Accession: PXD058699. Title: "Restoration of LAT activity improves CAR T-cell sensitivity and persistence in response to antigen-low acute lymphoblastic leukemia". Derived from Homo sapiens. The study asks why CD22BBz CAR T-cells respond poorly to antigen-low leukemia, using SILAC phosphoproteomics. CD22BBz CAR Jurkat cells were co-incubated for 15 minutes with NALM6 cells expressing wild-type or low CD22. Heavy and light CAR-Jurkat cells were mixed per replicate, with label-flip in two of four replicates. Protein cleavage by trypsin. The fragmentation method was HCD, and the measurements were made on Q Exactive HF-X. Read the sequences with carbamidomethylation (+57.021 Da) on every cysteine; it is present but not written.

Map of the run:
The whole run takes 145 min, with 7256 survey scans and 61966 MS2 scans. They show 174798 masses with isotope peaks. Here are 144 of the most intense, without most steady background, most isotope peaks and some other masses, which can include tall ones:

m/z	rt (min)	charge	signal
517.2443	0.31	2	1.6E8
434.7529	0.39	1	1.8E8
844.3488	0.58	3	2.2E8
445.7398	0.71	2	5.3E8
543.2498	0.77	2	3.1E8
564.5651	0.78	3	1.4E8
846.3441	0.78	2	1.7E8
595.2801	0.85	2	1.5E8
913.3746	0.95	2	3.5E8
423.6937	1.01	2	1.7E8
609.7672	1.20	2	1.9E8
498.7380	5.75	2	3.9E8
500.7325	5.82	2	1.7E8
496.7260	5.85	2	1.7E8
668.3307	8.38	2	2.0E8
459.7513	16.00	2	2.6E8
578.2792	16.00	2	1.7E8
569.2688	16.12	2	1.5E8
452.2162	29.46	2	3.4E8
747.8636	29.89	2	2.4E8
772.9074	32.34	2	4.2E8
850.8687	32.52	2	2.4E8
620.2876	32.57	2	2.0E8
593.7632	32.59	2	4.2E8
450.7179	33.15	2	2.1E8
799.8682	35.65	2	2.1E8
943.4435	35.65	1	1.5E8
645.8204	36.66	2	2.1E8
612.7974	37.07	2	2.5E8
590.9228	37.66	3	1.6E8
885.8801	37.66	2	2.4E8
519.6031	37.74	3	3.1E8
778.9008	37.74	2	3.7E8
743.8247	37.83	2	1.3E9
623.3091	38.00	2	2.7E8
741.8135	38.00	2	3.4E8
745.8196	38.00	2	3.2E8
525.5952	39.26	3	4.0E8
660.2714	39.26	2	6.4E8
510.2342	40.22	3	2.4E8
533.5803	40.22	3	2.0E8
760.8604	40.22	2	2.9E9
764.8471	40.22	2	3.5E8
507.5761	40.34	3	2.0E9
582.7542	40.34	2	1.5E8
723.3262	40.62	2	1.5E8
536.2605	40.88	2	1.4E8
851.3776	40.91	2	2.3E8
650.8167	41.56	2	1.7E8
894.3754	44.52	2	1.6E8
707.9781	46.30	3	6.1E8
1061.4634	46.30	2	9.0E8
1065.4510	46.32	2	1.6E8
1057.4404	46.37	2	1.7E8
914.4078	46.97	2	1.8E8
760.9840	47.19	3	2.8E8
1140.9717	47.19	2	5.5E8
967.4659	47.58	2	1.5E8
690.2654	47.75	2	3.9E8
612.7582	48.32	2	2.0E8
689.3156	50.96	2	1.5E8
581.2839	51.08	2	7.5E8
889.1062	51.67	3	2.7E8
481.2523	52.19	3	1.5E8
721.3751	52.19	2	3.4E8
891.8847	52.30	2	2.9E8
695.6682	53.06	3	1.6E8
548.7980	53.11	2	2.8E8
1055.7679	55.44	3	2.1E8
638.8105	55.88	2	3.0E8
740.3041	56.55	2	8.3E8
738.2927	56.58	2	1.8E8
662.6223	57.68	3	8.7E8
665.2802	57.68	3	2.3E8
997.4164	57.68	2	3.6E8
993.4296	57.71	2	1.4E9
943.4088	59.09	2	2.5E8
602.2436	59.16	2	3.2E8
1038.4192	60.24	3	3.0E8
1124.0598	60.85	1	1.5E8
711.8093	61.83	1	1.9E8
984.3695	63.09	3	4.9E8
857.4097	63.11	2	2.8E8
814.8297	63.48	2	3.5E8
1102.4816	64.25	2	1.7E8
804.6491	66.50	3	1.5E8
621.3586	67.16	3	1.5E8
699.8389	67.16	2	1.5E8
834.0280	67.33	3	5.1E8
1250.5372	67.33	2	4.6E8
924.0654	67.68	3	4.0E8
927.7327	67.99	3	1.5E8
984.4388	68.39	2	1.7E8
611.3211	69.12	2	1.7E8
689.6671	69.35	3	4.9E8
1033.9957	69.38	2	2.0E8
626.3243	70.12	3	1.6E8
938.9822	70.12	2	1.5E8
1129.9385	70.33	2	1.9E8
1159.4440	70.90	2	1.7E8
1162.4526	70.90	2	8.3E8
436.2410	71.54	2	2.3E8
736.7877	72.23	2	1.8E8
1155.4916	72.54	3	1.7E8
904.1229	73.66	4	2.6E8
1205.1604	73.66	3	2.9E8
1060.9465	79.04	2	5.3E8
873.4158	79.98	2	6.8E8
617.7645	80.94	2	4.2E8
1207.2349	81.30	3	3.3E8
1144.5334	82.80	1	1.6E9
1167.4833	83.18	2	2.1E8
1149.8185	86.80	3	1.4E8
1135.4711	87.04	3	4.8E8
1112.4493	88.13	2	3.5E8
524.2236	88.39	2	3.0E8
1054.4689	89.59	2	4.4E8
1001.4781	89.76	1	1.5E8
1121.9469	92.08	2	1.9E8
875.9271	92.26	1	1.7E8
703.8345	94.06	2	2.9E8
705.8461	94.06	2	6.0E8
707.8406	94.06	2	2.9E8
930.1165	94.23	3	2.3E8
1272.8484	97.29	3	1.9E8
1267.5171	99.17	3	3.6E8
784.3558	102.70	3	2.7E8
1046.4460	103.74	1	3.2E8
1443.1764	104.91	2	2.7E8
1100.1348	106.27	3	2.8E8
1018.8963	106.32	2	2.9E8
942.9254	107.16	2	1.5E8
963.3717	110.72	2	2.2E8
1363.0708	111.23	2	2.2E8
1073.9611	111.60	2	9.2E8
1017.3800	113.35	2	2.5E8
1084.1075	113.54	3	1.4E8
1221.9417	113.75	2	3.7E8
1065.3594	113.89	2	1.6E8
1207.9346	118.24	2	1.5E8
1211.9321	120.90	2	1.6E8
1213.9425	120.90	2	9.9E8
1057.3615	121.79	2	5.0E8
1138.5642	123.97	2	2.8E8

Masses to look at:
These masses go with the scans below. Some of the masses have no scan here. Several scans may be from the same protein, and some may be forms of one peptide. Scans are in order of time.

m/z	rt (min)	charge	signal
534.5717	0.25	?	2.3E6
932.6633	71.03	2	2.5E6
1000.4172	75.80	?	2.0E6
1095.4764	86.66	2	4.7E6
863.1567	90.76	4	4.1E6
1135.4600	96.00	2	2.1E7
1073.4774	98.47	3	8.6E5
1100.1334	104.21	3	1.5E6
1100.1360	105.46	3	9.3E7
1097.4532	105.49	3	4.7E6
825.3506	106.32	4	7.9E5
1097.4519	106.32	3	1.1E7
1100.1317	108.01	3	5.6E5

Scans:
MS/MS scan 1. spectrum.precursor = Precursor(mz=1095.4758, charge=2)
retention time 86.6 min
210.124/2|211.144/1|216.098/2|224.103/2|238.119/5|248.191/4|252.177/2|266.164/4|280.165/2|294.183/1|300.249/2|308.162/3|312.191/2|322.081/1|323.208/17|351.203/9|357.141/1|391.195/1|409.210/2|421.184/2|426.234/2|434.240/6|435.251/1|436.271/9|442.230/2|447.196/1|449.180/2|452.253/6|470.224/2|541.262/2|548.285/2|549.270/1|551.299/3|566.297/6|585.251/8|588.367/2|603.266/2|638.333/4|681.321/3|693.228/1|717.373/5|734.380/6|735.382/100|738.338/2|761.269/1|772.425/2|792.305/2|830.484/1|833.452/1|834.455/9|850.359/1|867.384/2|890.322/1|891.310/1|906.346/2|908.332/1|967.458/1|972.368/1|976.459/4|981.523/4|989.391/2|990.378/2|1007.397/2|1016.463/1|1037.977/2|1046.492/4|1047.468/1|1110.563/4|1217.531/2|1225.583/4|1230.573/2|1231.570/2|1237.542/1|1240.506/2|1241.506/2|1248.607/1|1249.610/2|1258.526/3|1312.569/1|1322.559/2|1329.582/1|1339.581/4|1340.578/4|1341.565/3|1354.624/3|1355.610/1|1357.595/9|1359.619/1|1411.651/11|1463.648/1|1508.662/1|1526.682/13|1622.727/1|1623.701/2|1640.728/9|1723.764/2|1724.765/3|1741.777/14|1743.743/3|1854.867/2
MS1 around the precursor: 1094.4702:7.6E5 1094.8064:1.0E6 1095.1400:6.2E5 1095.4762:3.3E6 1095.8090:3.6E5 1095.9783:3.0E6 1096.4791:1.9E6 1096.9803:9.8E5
Proposed peptide: AS[Phospho]PITNDGEDEFVPSDGLDK[Label:2H(4)] - 0.99
Protein: DNA topoisomerase 2-beta (TOP2B, Q02880)
Assigned peaks:
m/z 266.164: y2
m/z 436.271: y4
m/z 551.299: y5
m/z 638.333: y6
m/z 735.382: y7
m/z 834.455: y8
m/z 981.523: y9
m/z 1110.563: y10
m/z 1225.583: y11
m/z 1354.624: y12
m/z 1411.651: y13
m/z 1526.682: y14
m/z 1640.728: y15
m/z 1741.777: y16
m/z 1854.867: y17
m/z 976.459: y18^2
m/z 449.180: b4
m/z 717.373: y7-H2O
m/z 1508.662: y14-H2O
m/z 1622.727: y15-H2O
m/z 1623.701: y15-NH3
m/z 1723.764: y16-H2O
m/z 1724.765: y16-NH3
m/z 967.458: y18-H2O^2
m/z 238.119: b3-H3PO4
m/z 351.203: b4-H3PO4
m/z 452.253: b5-H3PO4
m/z 566.297: b6-H3PO4
m/z 681.321: b7-H3PO4
m/z 738.338: b8-H3PO4
m/z 867.384: b9-H3PO4
m/z 1258.526: b12-H3PO4
m/z 1357.595: b13-H3PO4
m/z 421.184: a4
m/z 1046.492: precursor-H3PO4^2
m/z 211.144: internal PI
m/z 216.098: internal TN
m/z 294.183: internal PIT-H2O
m/z 312.191: internal PIT
m/z 357.141: internal PSDG
m/z 426.234: internal PITN
m/z 470.224: internal PSDGL
m/z 541.262: internal PITND
m/z 585.251: internal PSDGLD

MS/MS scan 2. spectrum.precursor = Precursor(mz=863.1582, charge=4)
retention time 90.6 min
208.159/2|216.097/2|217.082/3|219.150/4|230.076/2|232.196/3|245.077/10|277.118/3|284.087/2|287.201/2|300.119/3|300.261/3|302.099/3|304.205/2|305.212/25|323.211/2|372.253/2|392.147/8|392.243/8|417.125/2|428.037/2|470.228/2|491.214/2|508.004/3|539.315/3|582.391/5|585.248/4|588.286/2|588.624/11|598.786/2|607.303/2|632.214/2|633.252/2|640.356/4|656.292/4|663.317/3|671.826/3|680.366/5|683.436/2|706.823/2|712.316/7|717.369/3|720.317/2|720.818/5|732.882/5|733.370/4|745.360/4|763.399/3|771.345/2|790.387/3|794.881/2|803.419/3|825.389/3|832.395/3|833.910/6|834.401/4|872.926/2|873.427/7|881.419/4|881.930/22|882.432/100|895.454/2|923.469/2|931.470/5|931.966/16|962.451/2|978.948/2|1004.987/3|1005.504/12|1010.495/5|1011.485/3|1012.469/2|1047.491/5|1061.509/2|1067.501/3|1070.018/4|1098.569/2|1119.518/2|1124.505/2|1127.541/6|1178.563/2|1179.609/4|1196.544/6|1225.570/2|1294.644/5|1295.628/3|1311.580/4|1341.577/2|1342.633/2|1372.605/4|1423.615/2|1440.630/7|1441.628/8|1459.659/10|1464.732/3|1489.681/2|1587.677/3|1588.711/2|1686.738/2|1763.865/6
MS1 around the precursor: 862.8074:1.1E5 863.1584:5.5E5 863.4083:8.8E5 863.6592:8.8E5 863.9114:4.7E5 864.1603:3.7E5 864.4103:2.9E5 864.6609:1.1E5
Proposed peptide: VK[Label:2H(4)]AS[Phospho]PITNDGEDEFVPSDGLDK[Label:2H(4)]DEYTFSPGK[Label:2H(4)] - 0.99
Protein: DNA topoisomerase 2-beta (TOP2B, Q02880)
Assigned peaks:
m/z 208.159: y2
m/z 305.212: y3
m/z 392.243: y4
m/z 539.315: y5
m/z 640.356: y6
m/z 803.419: y7
m/z 1047.491: y9
m/z 1179.609: y10
m/z 1294.644: y11
m/z 1464.732: y13
m/z 732.882: y13^2
m/z 790.387: y14^2
m/z 833.910: y15^2
m/z 1763.865: y16
m/z 882.432: y16^2
m/z 588.624: y16^3
m/z 931.966: y17^2
m/z 1005.504: y18^2
m/z 1070.018: y19^2
m/z 1127.541: y20^2
m/z 232.196: b2
m/z 470.228: b4
m/z 680.366: b6
m/z 895.454: b8
m/z 1010.495: b9
m/z 1067.501: b10
m/z 1196.544: b11
m/z 598.786: b11^2
m/z 1311.580: b12
m/z 656.292: b12^2
m/z 1440.630: b13
m/z 720.818: b13^2
m/z 1587.677: b14
m/z 1686.738: b15
m/z 287.201: y3-H2O
m/z 825.389: y15-NH3^2
m/z 873.427: y16-H2O^2
m/z 923.469: y17-NH3^2
m/z 1061.509: y19-NH3^2
m/z 372.253: b4-H3PO4
m/z 582.391: b6-H3PO4
m/z 683.436: b7-H3PO4
m/z 763.399: b7-H2O
m/z 1098.569: b11-H3PO4
m/z 607.303: b12-H3PO4^2
m/z 1342.633: b13-H3PO4
m/z 1423.615: b13-NH3
m/z 671.826: b13-H3PO4^2
m/z 1489.681: b14-H3PO4
m/z 745.360: b14-H3PO4^2
m/z 794.881: b15-H3PO4^2
m/z 216.097: internal TN
m/z 217.082: internal ED-CO
m/z 230.076: internal ND
m/z 245.077: internal ED
m/z 277.118: internal EF
m/z 284.087: internal DGE-H2O
m/z 300.119: internal PSD
m/z 302.099: internal DGE
m/z 392.147: internal DEF
m/z 417.125: internal DGED
m/z 491.214: internal DEFV
m/z 585.248: internal PSDGLD
m/z 1441.628: b13 13C

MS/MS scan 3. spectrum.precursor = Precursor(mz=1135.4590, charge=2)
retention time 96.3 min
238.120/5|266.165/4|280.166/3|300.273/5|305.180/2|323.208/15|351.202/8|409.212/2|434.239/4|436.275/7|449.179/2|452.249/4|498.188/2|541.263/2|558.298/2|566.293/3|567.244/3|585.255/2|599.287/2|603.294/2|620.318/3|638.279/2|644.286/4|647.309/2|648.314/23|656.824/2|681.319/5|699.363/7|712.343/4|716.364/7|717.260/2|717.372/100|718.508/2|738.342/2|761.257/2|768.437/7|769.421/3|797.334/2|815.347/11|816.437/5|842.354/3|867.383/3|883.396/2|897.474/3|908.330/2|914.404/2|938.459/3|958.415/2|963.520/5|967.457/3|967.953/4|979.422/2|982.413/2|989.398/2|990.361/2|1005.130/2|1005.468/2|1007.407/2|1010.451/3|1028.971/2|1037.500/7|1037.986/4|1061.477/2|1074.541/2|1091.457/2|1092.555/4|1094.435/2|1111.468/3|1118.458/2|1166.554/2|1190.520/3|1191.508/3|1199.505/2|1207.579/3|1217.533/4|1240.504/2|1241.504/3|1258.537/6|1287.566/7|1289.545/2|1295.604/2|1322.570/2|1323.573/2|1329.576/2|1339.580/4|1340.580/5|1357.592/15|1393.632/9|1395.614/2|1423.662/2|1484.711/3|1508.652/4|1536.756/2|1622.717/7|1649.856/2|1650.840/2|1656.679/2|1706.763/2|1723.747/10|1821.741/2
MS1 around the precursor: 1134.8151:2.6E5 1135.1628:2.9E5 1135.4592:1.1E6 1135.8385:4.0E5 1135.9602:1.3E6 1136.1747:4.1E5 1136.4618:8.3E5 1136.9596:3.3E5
Against scan 1, the neutral mass is about 79.97 Da heavier. Recurring here: that scan's b4, y2 and y4. Shifted by that mass: that scan's y7 to 815.347, y8 to 914.404, y9 to 1061.477, y10 to 1190.520, y16 to 1821.741.
Proposed peptide: AS[Phospho]PITNDGEDEFVPS[Phospho]DGLDK[Label:2H(4)] - 0.99
Protein: DNA topoisomerase 2-beta (TOP2B, Q02880)
Assigned peaks:
m/z 266.165: y2
m/z 436.275: y4
m/z 815.347: y7
m/z 914.404: y8
m/z 1061.477: y9
m/z 1190.520: y10
m/z 1821.741: y16
m/z 449.179: b4
m/z 620.318: y6-H3PO4
m/z 717.372: y7-H3PO4
m/z 797.334: y7-H2O
m/z 816.437: y8-H3PO4
m/z 963.520: y9-H3PO4
m/z 1092.555: y10-H3PO4
m/z 1207.579: y11-H3PO4
m/z 1287.566: y11-H2O
m/z 644.286: y11-H2O^2
m/z 1393.632: y13-H3PO4
m/z 1508.652: y14-H3PO4
m/z 1622.717: y15-H3PO4
m/z 1723.747: y16-H3PO4
m/z 967.457: y18-H3PO4^2
m/z 238.120: b3-H3PO4
m/z 351.202: b4-H3PO4
m/z 452.249: b5-H3PO4
m/z 566.293: b6-H3PO4
m/z 681.319: b7-H3PO4
m/z 738.342: b8-H3PO4
m/z 867.383: b9-H3PO4
m/z 982.413: b10-H3PO4
m/z 1111.468: b11-H3PO4
m/z 1258.537: b12-H3PO4
m/z 1357.592: b13-H3PO4
m/z 541.263: internal PITND
m/z 967.953: y18-H3PO4^2 13C

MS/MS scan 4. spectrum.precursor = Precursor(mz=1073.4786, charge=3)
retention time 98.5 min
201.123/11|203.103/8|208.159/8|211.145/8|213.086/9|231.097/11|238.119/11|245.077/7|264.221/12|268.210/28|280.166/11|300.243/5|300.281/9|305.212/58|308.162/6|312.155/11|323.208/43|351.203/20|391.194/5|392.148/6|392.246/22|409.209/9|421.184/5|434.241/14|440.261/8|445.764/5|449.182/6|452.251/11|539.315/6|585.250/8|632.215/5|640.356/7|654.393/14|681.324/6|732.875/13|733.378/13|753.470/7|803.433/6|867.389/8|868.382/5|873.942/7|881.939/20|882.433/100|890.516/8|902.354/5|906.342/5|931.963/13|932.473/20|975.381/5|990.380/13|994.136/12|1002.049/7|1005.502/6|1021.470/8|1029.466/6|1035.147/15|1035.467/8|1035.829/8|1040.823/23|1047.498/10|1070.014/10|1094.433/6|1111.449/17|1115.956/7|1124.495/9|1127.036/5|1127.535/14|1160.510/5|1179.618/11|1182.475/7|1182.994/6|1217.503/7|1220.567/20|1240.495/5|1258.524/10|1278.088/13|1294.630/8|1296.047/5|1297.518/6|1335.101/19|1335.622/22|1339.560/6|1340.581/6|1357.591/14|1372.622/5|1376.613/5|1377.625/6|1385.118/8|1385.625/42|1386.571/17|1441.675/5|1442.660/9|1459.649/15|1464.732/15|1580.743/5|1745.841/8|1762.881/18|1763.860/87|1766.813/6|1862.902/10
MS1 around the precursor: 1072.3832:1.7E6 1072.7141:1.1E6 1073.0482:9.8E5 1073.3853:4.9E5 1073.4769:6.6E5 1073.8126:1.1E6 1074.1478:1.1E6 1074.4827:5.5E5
Against scan 2, the neutral mass is about 231.19 Da lighter. The peaks in common include that scan's y13, y13^2, y16, y16^2, y17^2, y18^2, y19^2 and y20^2. Moved by the same mass: that scan's b6 to 449.182 (b4 here).
Proposed peptide: AS[Phospho]PITNDGEDEFVPSDGLDK[Label:2H(4)]DEYTFSPGK[Label:2H(4)] - 0.99
Protein: DNA topoisomerase 2-beta (TOP2B, Q02880)
Assigned peaks:
m/z 208.159: y2
m/z 305.212: y3
m/z 392.246: y4
m/z 539.315: y5
m/z 640.356: y6
m/z 803.433: y7
m/z 932.473: y8
m/z 1047.498: y9
m/z 1179.618: y10
m/z 1294.630: y11
m/z 1464.732: y13
m/z 732.875: y13^2
m/z 1763.860: y16
m/z 882.433: y16^2
m/z 1862.902: y17
m/z 931.963: y17^2
m/z 1005.502: y18^2
m/z 1070.014: y19^2
m/z 1127.535: y20^2
m/z 1220.567: y22^2
m/z 1278.088: y23^2
m/z 1335.101: y24^2
m/z 1385.625: y25^2
m/z 994.136: y27^3
m/z 449.182: b4
m/z 1340.581: b24^2
m/z 1029.466: y9-H2O
m/z 1745.841: y16-H2O
m/z 1376.613: y25-H2O^2
m/z 238.119: b3-H3PO4
m/z 351.203: b4-H3PO4
m/z 452.251: b5-H3PO4
m/z 681.324: b7-H3PO4
m/z 867.389: b9-H3PO4
m/z 1111.449: b11-H3PO4
m/z 1258.524: b12-H3PO4
m/z 1357.591: b13-H3PO4
m/z 421.184: a4
m/z 1040.823: precursor-H3PO4^3
m/z 211.145: internal PI
m/z 245.077: internal ED
m/z 392.148: internal DEF
m/z 585.250: internal PSDGLD
m/z 733.378: y13^2 13C

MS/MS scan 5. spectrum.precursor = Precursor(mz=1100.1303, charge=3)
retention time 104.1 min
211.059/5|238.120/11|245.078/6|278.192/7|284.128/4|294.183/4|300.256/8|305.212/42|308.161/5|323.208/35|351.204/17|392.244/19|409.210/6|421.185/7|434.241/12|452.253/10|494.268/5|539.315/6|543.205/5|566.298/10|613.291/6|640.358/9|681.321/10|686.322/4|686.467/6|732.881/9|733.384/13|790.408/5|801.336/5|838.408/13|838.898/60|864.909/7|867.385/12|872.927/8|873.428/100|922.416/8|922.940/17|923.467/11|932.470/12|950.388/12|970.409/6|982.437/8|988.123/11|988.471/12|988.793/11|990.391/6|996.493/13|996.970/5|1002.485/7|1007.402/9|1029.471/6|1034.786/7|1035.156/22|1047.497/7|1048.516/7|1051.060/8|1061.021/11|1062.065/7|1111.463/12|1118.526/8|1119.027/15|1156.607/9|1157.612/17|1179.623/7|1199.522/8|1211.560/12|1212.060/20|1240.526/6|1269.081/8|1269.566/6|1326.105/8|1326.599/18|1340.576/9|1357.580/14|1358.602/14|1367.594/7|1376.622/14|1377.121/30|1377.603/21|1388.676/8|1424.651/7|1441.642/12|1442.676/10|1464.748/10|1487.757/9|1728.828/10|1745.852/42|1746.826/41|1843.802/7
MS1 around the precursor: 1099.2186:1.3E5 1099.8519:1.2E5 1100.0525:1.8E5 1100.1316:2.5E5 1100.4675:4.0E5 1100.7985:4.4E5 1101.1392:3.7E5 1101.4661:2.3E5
Compared with scan 4, the neutral mass is about 79.96 Da heavier. Shared peaks include scan 4's y4, y5, y6, y8, y9, y10, y13 and y13^2. Moved by the same mass, divided by the ion's charge: scan 4's y16 to 1843.802, y16^2 to 922.416.
Proposed peptide: AS[Phospho]PITNDGEDEFVPS[Phospho]DGLDK[Label:2H(4)]DEYTFSPGK[Label:2H(4)] - 0.98
Protein: DNA topoisomerase 2-beta (TOP2B, Q02880)
Assigned peaks:
m/z 305.212: y3
m/z 392.244: y4
m/z 539.315: y5
m/z 640.358: y6
m/z 932.470: y8
m/z 1047.497: y9
m/z 1179.623: y10
m/z 1464.748: y13
m/z 732.881: y13^2
m/z 1843.802: y16
m/z 922.416: y16^2
m/z 1029.471: y9-H2O
m/z 1745.852: y16-H3PO4
m/z 873.428: y16-H3PO4^2
m/z 996.493: y18-H3PO4^2
m/z 1061.021: y19-H3PO4^2
m/z 1118.526: y20-H3PO4^2
m/z 1211.560: y22-H3PO4^2
m/z 1269.081: y23-H3PO4^2
m/z 1326.105: y24-H3PO4^2
m/z 1376.622: y25-H3PO4^2
m/z 238.120: b3-H3PO4
m/z 351.204: b4-H3PO4
m/z 452.253: b5-H3PO4
m/z 566.298: b6-H3PO4
m/z 681.321: b7-H3PO4
m/z 867.385: b9-H3PO4
m/z 1111.463: b11-H3PO4
m/z 1357.580: b13-H3PO4
m/z 245.078: internal ED
m/z 733.384: y13^2 13C
m/z 1119.027: y20-H3PO4^2 13C
m/z 1212.060: y22-H3PO4^2 13C
m/z 1326.599: y24-H3PO4^2 13C
m/z 1377.121: y25-H3PO4^2 13C

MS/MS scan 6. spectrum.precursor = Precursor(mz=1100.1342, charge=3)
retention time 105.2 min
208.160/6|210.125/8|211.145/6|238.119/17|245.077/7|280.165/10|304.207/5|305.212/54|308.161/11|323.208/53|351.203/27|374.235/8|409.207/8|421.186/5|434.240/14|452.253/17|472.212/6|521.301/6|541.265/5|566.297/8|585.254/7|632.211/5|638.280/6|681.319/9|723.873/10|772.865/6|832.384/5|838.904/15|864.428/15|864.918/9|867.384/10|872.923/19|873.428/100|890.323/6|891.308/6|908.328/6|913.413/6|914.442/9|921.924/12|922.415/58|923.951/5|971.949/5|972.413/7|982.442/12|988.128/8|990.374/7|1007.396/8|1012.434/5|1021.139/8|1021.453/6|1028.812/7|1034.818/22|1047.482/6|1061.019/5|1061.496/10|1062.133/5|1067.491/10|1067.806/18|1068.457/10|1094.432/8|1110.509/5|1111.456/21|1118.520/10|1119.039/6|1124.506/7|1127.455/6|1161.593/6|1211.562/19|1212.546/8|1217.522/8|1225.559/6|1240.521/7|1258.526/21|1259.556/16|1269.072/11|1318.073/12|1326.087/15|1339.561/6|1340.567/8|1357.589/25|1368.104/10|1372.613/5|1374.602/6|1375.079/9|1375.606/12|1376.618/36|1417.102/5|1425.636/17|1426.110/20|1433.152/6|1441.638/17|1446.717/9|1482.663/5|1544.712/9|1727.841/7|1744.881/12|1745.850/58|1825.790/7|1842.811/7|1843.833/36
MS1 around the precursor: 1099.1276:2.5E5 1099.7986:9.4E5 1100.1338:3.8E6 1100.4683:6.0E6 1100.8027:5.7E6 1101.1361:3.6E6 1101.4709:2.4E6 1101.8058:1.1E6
Same precursor as scan 5. A modification may sit on another residue here, which would move the fragments between the two sites. Recurring here: that scan's y3, y16 and y16^2.
Proposed peptide: AS[Phospho]PITNDGEDEFVPSDGLDK[Label:2H(4)]DEYTFS[Phospho]PGK[Label:2H(4)] - 0.98
Protein: DNA topoisomerase 2-beta (TOP2B, Q02880)
Assigned peaks:
m/z 208.160: y2
m/z 305.212: y3
m/z 472.212: y4
m/z 1012.434: y8
m/z 1127.455: y9
m/z 1259.556: y10
m/z 1374.602: y11
m/z 1544.712: y13
m/z 772.865: y13^2
m/z 1843.833: y16
m/z 922.415: y16^2
m/z 971.949: y17^2
m/z 1318.073: y23^2
m/z 1375.079: y24^2
m/z 1425.636: y25^2
m/z 1340.567: b24^2
m/z 374.235: y4-H3PO4
m/z 521.301: y5-H3PO4
m/z 914.442: y8-H3PO4
m/z 1161.593: y10-H3PO4
m/z 1446.717: y13-H3PO4
m/z 723.873: y13-H3PO4^2
m/z 1745.850: y16-H3PO4
m/z 1825.790: y16-H2O
m/z 873.428: y16-H3PO4^2
m/z 913.413: y16-H2O^2
m/z 1061.019: y19-H3PO4^2
m/z 1118.520: y20-H3PO4^2
m/z 1211.562: y22-H3PO4^2
m/z 1269.072: y23-H3PO4^2
m/z 1326.087: y24-H3PO4^2
m/z 1376.618: y25-H3PO4^2
m/z 1417.102: y25-NH3^2
m/z 1433.152: y26-H3PO4^2
m/z 238.119: b3-H3PO4
m/z 351.203: b4-H3PO4
m/z 452.253: b5-H3PO4
m/z 566.297: b6-H3PO4
m/z 681.319: b7-H3PO4
m/z 867.384: b9-H3PO4
m/z 1111.456: b11-H3PO4
m/z 1258.526: b12-H3PO4
m/z 1357.589: b13-H3PO4
m/z 1067.491: precursor-H3PO4^3
m/z 211.145: internal PI
m/z 245.077: internal ED
m/z 541.265: internal PITND
m/z 585.254: internal PSDGLD

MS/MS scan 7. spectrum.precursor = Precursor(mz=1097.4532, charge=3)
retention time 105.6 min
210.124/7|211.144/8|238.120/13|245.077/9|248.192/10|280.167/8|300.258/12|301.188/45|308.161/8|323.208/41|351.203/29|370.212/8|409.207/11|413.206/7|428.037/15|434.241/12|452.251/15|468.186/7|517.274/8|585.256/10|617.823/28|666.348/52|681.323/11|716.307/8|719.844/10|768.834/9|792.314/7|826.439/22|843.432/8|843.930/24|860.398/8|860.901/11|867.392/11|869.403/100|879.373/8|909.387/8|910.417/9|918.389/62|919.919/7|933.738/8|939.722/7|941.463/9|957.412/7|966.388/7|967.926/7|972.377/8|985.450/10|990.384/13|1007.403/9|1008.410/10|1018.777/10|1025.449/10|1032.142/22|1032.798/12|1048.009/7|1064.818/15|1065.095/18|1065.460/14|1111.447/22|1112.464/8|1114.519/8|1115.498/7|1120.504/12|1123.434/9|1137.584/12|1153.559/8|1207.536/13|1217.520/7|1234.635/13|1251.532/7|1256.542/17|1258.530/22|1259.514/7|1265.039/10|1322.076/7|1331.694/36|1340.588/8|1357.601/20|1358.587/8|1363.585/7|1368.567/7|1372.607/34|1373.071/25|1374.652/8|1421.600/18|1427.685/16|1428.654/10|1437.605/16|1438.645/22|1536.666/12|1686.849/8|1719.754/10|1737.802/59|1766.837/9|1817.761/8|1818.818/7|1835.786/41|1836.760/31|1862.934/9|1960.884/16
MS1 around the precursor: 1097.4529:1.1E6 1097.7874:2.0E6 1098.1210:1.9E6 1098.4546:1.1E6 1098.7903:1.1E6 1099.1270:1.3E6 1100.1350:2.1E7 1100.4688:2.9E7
Against scan 6, the neutral mass is about 8.04 Da lighter. Shifted by that mass, divided by the ion's charge: scan 6's y10 to 1251.532, y13 to 1536.666, y13^2 to 768.834, y16 to 1835.786, y16^2 to 918.389.
Proposed peptide: AS[Phospho]PITNDGEDEFVPSDGLDKDEYTFS[Phospho]PGK - 0.98
Protein: DNA topoisomerase 2-beta (TOP2B, Q02880)
Assigned peaks:
m/z 301.188: y3
m/z 468.186: y4
m/z 716.307: y6
m/z 879.373: y7
m/z 1008.410: y8
m/z 1123.434: y9
m/z 1251.532: y10
m/z 1536.666: y13
m/z 768.834: y13^2
m/z 1835.786: y16
m/z 918.389: y16^2
m/z 967.926: y17^2
m/z 1256.542: y22^2
m/z 1421.600: y25^2
m/z 370.212: y4-H3PO4
m/z 517.274: y5-H3PO4
m/z 910.417: y8-H3PO4
m/z 990.384: y8-H2O
m/z 1025.449: y9-H3PO4
m/z 1153.559: y10-H3PO4
m/z 719.844: y13-H3PO4^2
m/z 1737.802: y16-H3PO4
m/z 1817.761: y16-H2O
m/z 869.403: y16-H3PO4^2
m/z 909.387: y16-H2O^2
m/z 1114.519: y20-H3PO4^2
m/z 1207.536: y22-H3PO4^2
m/z 1265.039: y23-H3PO4^2
m/z 1322.076: y24-H3PO4^2
m/z 1372.607: y25-H3PO4^2
m/z 238.120: b3-H3PO4
m/z 351.203: b4-H3PO4
m/z 452.251: b5-H3PO4
m/z 681.323: b7-H3PO4
m/z 867.392: b9-H3PO4
m/z 1111.447: b11-H3PO4
m/z 1258.530: b12-H3PO4
m/z 1357.601: b13-H3PO4
m/z 211.144: internal PI
m/z 245.077: internal ED
m/z 585.256: internal PSDGLD

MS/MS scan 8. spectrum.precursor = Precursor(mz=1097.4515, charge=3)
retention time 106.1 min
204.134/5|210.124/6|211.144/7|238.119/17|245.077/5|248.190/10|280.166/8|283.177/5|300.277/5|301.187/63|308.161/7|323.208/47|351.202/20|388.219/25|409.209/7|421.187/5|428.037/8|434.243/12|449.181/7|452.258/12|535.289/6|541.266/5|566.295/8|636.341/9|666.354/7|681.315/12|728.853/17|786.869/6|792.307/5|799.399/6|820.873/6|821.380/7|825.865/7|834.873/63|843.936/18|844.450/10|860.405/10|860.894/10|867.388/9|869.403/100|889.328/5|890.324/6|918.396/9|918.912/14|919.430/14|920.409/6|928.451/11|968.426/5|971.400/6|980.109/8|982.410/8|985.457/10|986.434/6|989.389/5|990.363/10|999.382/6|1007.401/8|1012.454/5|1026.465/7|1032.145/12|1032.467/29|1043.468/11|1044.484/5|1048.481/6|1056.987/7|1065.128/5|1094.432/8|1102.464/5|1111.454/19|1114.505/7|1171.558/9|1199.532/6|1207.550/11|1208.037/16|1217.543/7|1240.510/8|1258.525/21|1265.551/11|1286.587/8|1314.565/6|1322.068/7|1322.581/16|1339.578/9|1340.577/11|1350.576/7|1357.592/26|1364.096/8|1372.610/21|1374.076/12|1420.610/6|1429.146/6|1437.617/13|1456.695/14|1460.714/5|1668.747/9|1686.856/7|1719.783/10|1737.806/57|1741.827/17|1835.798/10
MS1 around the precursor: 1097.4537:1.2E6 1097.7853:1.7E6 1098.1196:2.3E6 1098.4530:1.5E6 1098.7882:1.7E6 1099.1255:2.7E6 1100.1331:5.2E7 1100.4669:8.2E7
Against scan 5, this peptide measures about 8.04 Da lighter. Moved by the same mass, divided by the ion's charge: that scan's y13 to 1456.695, y13^2 to 728.853, y16^2 to 918.396.
Proposed peptide: AS[Phospho]PITNDGEDEFVPS[Phospho]DGLDKDEYTFSPGK - 0.99
Protein: DNA topoisomerase 2-beta (TOP2B, Q02880)
Assigned peaks:
m/z 204.134: y2
m/z 301.187: y3
m/z 388.219: y4
m/z 535.289: y5
m/z 636.341: y6
m/z 799.399: y7
m/z 928.451: y8
m/z 1043.468: y9
m/z 1171.558: y10
m/z 1286.587: y11
m/z 1456.695: y13
m/z 728.853: y13^2
m/z 918.396: y16^2
m/z 449.181: b4
m/z 283.177: y3-H2O
m/z 820.873: y15-H3PO4^2
m/z 1737.806: y16-H3PO4
m/z 869.403: y16-H3PO4^2
m/z 1056.987: y19-H3PO4^2
m/z 1114.505: y20-H3PO4^2
m/z 1207.550: y22-H3PO4^2
m/z 1322.068: y24-H3PO4^2
m/z 1372.610: y25-H3PO4^2
m/z 1429.146: y26-H3PO4^2
m/z 238.119: b3-H3PO4
m/z 351.202: b4-H3PO4
m/z 566.295: b6-H3PO4
m/z 681.315: b7-H3PO4
m/z 867.388: b9-H3PO4
m/z 982.410: b10-H3PO4
m/z 1111.454: b11-H3PO4
m/z 1258.525: b12-H3PO4
m/z 1357.592: b13-H3PO4
m/z 421.187: a4
m/z 211.144: internal PI
m/z 245.077: internal ED
m/z 821.380: y15-H3PO4^2 13C
m/z 1322.581: y24-H3PO4^2 13C

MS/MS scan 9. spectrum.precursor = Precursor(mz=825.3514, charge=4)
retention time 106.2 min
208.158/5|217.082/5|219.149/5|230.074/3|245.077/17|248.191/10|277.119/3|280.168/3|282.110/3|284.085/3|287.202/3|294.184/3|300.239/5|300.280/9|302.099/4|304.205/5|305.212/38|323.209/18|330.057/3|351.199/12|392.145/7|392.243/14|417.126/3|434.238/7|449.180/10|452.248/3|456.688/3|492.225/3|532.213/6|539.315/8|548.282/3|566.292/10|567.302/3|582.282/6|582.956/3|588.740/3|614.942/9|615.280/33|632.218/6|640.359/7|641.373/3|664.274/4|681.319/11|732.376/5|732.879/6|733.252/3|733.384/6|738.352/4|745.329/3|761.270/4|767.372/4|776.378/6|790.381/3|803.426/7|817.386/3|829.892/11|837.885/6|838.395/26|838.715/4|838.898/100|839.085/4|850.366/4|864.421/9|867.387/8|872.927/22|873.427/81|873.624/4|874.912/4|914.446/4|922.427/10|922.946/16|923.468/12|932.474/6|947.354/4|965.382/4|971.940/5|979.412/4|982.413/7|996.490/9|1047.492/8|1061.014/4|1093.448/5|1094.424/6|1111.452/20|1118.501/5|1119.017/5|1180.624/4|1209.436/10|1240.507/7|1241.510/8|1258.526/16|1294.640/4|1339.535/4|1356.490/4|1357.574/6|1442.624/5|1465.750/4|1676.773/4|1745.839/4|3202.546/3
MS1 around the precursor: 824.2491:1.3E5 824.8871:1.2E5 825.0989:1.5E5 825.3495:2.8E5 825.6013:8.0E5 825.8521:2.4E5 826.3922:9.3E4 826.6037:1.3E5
Same neutral mass as scan 6, in a different charge state. A modification may sit on another residue here, which would move the fragments between the two sites. Recurring here: that scan's y2, y3, y16^2 and y17^2.
Proposed peptide: AS[Phospho]PITNDGEDEFVPS[Phospho]DGLDK[Label:2H(4)]DEYTFSPGK[Label:2H(4)] - 0.99
Protein: DNA topoisomerase 2-beta (TOP2B, Q02880)
Assigned peaks:
m/z 208.158: y2
m/z 305.212: y3
m/z 392.243: y4
m/z 539.315: y5
m/z 640.359: y6
m/z 803.426: y7
m/z 932.474: y8
m/z 1047.492: y9
m/z 1294.640: y11
m/z 732.879: y13^2
m/z 790.381: y14^2
m/z 922.427: y16^2
m/z 615.280: y16^3
m/z 971.940: y17^2
m/z 449.180: b4
m/z 664.274: b6
m/z 1209.436: b11
m/z 1356.490: b12
m/z 287.202: y3-H2O
m/z 914.446: y8-H2O
m/z 1745.839: y16-H3PO4
m/z 873.427: y16-H3PO4^2
m/z 922.946: y17-H3PO4^2
m/z 996.490: y18-H3PO4^2
m/z 1061.014: y19-H3PO4^2
m/z 351.199: b4-H3PO4
m/z 452.248: b5-H3PO4
m/z 532.213: b5-H2O
m/z 566.292: b6-H3PO4
m/z 681.319: b7-H3PO4
m/z 738.352: b8-H3PO4
m/z 867.387: b9-H3PO4
m/z 947.354: b9-H2O
m/z 982.413: b10-H3PO4
m/z 1111.452: b11-H3PO4
m/z 1258.526: b12-H3PO4
m/z 1357.574: b13-H3PO4
m/z 217.082: internal ED-CO
m/z 245.077: internal ED
m/z 277.119: internal EF
m/z 302.099: internal DGE
m/z 392.145: internal DEF
m/z 417.126: internal DGED
m/z 492.225: internal DK[Label:2H(4)]DE
m/z 733.384: y13^2 13C

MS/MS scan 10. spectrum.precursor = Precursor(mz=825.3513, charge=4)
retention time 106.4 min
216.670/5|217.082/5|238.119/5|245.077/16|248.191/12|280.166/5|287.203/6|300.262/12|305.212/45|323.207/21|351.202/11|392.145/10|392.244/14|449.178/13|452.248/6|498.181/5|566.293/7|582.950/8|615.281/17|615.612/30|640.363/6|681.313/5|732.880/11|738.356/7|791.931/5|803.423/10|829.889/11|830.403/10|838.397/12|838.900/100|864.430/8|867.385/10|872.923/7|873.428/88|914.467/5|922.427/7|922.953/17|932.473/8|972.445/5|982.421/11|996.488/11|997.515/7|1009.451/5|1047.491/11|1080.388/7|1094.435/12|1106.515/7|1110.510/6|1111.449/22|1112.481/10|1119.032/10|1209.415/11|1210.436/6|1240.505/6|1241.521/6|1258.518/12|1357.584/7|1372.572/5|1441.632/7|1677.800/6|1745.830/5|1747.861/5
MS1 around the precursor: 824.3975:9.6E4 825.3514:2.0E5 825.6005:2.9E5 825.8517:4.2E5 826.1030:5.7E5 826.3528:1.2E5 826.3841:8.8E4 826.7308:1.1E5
The same precursor as scan 9 and at about the same time. The peaks in common include scan 9's y4, y6, y7, y8, y9, y13^2, y16^2 and y16^3.
Proposed peptide: AS[Phospho]PITNDGEDEFVPS[Phospho]DGLDK[Label:2H(4)]DEYTFSPGK[Label:2H(4)] - 0.98
Protein: DNA topoisomerase 2-beta (TOP2B, Q02880)
Assigned peaks:
m/z 305.212: y3
m/z 392.244: y4
m/z 640.363: y6
m/z 803.423: y7
m/z 932.473: y8
m/z 1047.491: y9
m/z 732.880: y13^2
m/z 922.427: y16^2
m/z 615.281: y16^3
m/z 449.178: b4
m/z 1080.388: b10
m/z 1209.415: b11
m/z 287.203: y3-H2O
m/z 914.467: y8-H2O
m/z 1745.830: y16-H3PO4
m/z 873.428: y16-H3PO4^2
m/z 922.953: y17-H3PO4^2
m/z 996.488: y18-H3PO4^2
m/z 238.119: b3-H3PO4
m/z 351.202: b4-H3PO4
m/z 452.248: b5-H3PO4
m/z 566.293: b6-H3PO4
m/z 681.313: b7-H3PO4
m/z 738.356: b8-H3PO4
m/z 867.385: b9-H3PO4
m/z 982.421: b10-H3PO4
m/z 1111.449: b11-H3PO4
m/z 1258.518: b12-H3PO4
m/z 1357.584: b13-H3PO4
m/z 217.082: internal ED-CO
m/z 245.077: internal ED
m/z 392.145: internal DEF
m/z 615.612: y16^3 13C

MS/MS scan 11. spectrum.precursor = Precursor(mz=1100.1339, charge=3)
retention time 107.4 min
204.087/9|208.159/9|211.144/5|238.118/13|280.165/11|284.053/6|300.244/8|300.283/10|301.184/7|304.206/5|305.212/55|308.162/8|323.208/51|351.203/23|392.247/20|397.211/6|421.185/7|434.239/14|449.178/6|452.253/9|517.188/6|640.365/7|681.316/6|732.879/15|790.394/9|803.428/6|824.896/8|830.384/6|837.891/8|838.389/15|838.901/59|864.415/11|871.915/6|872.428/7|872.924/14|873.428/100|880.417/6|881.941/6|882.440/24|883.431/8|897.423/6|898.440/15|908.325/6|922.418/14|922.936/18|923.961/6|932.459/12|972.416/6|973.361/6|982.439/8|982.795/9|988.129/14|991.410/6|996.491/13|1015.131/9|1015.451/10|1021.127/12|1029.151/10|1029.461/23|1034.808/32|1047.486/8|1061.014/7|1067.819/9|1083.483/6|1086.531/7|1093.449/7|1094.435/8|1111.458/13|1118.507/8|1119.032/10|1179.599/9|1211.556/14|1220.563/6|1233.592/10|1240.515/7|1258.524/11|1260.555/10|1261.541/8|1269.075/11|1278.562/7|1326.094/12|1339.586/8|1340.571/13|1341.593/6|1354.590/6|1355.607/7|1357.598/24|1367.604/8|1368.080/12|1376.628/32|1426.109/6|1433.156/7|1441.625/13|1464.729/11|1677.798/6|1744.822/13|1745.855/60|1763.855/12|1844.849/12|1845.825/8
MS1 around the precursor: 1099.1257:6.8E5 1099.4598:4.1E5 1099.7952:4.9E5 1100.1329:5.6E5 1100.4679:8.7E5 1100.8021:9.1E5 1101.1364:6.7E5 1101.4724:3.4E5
Same precursor as scan 6, but 2 min later. A modification may sit on another residue here, which would move the fragments between the two sites. Recurring here: that scan's y2, y3 and y16^2.
Proposed peptide: AS[Phospho]PITNDGEDEFVPS[Phospho]DGLDK[Label:2H(4)]DEYTFSPGK[Label:2H(4)] - 0.99
Protein: DNA topoisomerase 2-beta (TOP2B, Q02880)
Assigned peaks:
m/z 208.159: y2
m/z 305.212: y3
m/z 392.247: y4
m/z 640.365: y6
m/z 803.428: y7
m/z 932.459: y8
m/z 1047.486: y9
m/z 1179.599: y10
m/z 1464.729: y13
m/z 732.879: y13^2
m/z 790.394: y14^2
m/z 922.418: y16^2
m/z 1260.555: y22^2
m/z 449.178: b4
m/z 824.896: y15-H3PO4^2
m/z 1745.855: y16-H3PO4
m/z 873.428: y16-H3PO4^2
m/z 996.491: y18-H3PO4^2
m/z 1061.014: y19-H3PO4^2
m/z 1211.556: y22-H3PO4^2
m/z 1269.075: y23-H3PO4^2
m/z 1326.094: y24-H3PO4^2
m/z 1376.628: y25-H3PO4^2
m/z 1433.156: y26-H3PO4^2
m/z 238.118: b3-H3PO4
m/z 351.203: b4-H3PO4
m/z 452.253: b5-H3PO4
m/z 681.316: b7-H3PO4
m/z 1111.458: b11-H3PO4
m/z 1258.524: b12-H3PO4
m/z 1357.598: b13-H3PO4
m/z 421.185: a4
m/z 211.144: internal PI

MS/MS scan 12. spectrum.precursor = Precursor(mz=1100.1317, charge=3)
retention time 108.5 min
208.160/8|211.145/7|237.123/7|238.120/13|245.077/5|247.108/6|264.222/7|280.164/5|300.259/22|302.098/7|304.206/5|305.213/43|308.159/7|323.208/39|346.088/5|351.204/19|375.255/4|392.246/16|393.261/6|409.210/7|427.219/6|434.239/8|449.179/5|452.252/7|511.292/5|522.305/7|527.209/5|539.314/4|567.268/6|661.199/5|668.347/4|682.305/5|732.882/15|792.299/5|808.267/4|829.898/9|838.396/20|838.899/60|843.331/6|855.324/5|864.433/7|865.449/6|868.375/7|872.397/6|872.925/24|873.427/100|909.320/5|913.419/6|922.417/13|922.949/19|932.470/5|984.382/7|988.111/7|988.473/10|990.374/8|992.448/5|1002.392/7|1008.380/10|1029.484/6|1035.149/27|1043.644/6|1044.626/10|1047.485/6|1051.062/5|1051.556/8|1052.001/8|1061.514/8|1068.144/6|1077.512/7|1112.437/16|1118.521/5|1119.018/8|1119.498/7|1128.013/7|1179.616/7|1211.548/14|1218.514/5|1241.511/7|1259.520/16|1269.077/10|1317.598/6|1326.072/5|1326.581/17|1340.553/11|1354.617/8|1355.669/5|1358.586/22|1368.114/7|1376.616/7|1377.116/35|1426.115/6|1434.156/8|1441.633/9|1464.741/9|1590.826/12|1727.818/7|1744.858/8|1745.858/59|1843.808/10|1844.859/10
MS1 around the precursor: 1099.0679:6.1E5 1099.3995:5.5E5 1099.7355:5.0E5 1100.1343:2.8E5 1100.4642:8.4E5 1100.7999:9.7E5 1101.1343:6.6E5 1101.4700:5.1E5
The same neutral mass as scan 10, at another charge, but 2 min later. Recurring here: that scan's b4, y3, y4, y8, y9, y13^2 and y16^2.
Proposed peptide: AS[Phospho]PITNDGEDEFVPS[Phospho]DGLDK[Label:2H(4)]DEYTFSPGK[Label:2H(4)] - 0.98
Protein: DNA topoisomerase 2-beta (TOP2B, Q02880)
Assigned peaks:
m/z 208.160: y2
m/z 305.213: y3
m/z 392.246: y4
m/z 539.314: y5
m/z 932.470: y8
m/z 1047.485: y9
m/z 1179.616: y10
m/z 1464.741: y13
m/z 732.882: y13^2
m/z 1843.808: y16
m/z 922.417: y16^2
m/z 449.179: b4
m/z 1029.484: y9-H2O
m/z 1745.858: y16-H3PO4
m/z 873.427: y16-H3PO4^2
m/z 913.419: y16-H2O^2
m/z 1118.521: y20-H3PO4^2
m/z 1211.548: y22-H3PO4^2
m/z 1269.077: y23-H3PO4^2
m/z 1376.616: y25-H3PO4^2
m/z 238.120: b3-H3PO4
m/z 351.204: b4-H3PO4
m/z 452.252: b5-H3PO4
m/z 302.098: internal DGE
m/z 1119.018: y20-H3PO4^2 13C

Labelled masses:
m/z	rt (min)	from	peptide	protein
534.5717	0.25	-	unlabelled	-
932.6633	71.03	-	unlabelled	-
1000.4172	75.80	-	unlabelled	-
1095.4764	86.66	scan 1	AS[Phospho]PITNDGEDEFVPSDGLDK[Label:2H(4)]	TOP2B
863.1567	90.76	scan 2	VK[Label:2H(4)]AS[Phospho]PITNDGEDEFVPSDGLDK[Label:2H(4)]DEYTFSPGK[Label:2H(4)]	TOP2B
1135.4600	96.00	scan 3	AS[Phospho]PITNDGEDEFVPS[Phospho]DGLDK[Label:2H(4)]	TOP2B
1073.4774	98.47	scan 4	AS[Phospho]PITNDGEDEFVPSDGLDK[Label:2H(4)]DEYTFSPGK[Label:2H(4)]	TOP2B
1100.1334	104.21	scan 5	AS[Phospho]PITNDGEDEFVPS[Phospho]DGLDK[Label:2H(4)]DEYTFSPGK[Label:2H(4)]	TOP2B
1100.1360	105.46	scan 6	AS[Phospho]PITNDGEDEFVPSDGLDK[Label:2H(4)]DEYTFS[Phospho]PGK[Label:2H(4)]	TOP2B
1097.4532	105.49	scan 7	AS[Phospho]PITNDGEDEFVPSDGLDKDEYTFS[Phospho]PGK	TOP2B
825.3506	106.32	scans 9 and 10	AS[Phospho]PITNDGEDEFVPS[Phospho]DGLDK[Label:2H(4)]DEYTFSPGK[Label:2H(4)]	TOP2B
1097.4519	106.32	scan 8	AS[Phospho]PITNDGEDEFVPS[Phospho]DGLDKDEYTFSPGK	TOP2B
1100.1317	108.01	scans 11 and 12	AS[Phospho]PITNDGEDEFVPS[Phospho]DGLDK[Label:2H(4)]DEYTFSPGK[Label:2H(4)]	TOP2B

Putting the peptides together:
- Scans 1, 2, 3, 4, 5, 6, 7, 8, 9, 10, 11 and 12: 3 peptides of DNA topoisomerase 2-beta (TOP2B, Q02880). These scans cover residues 1397-1427 of its 1626 residues.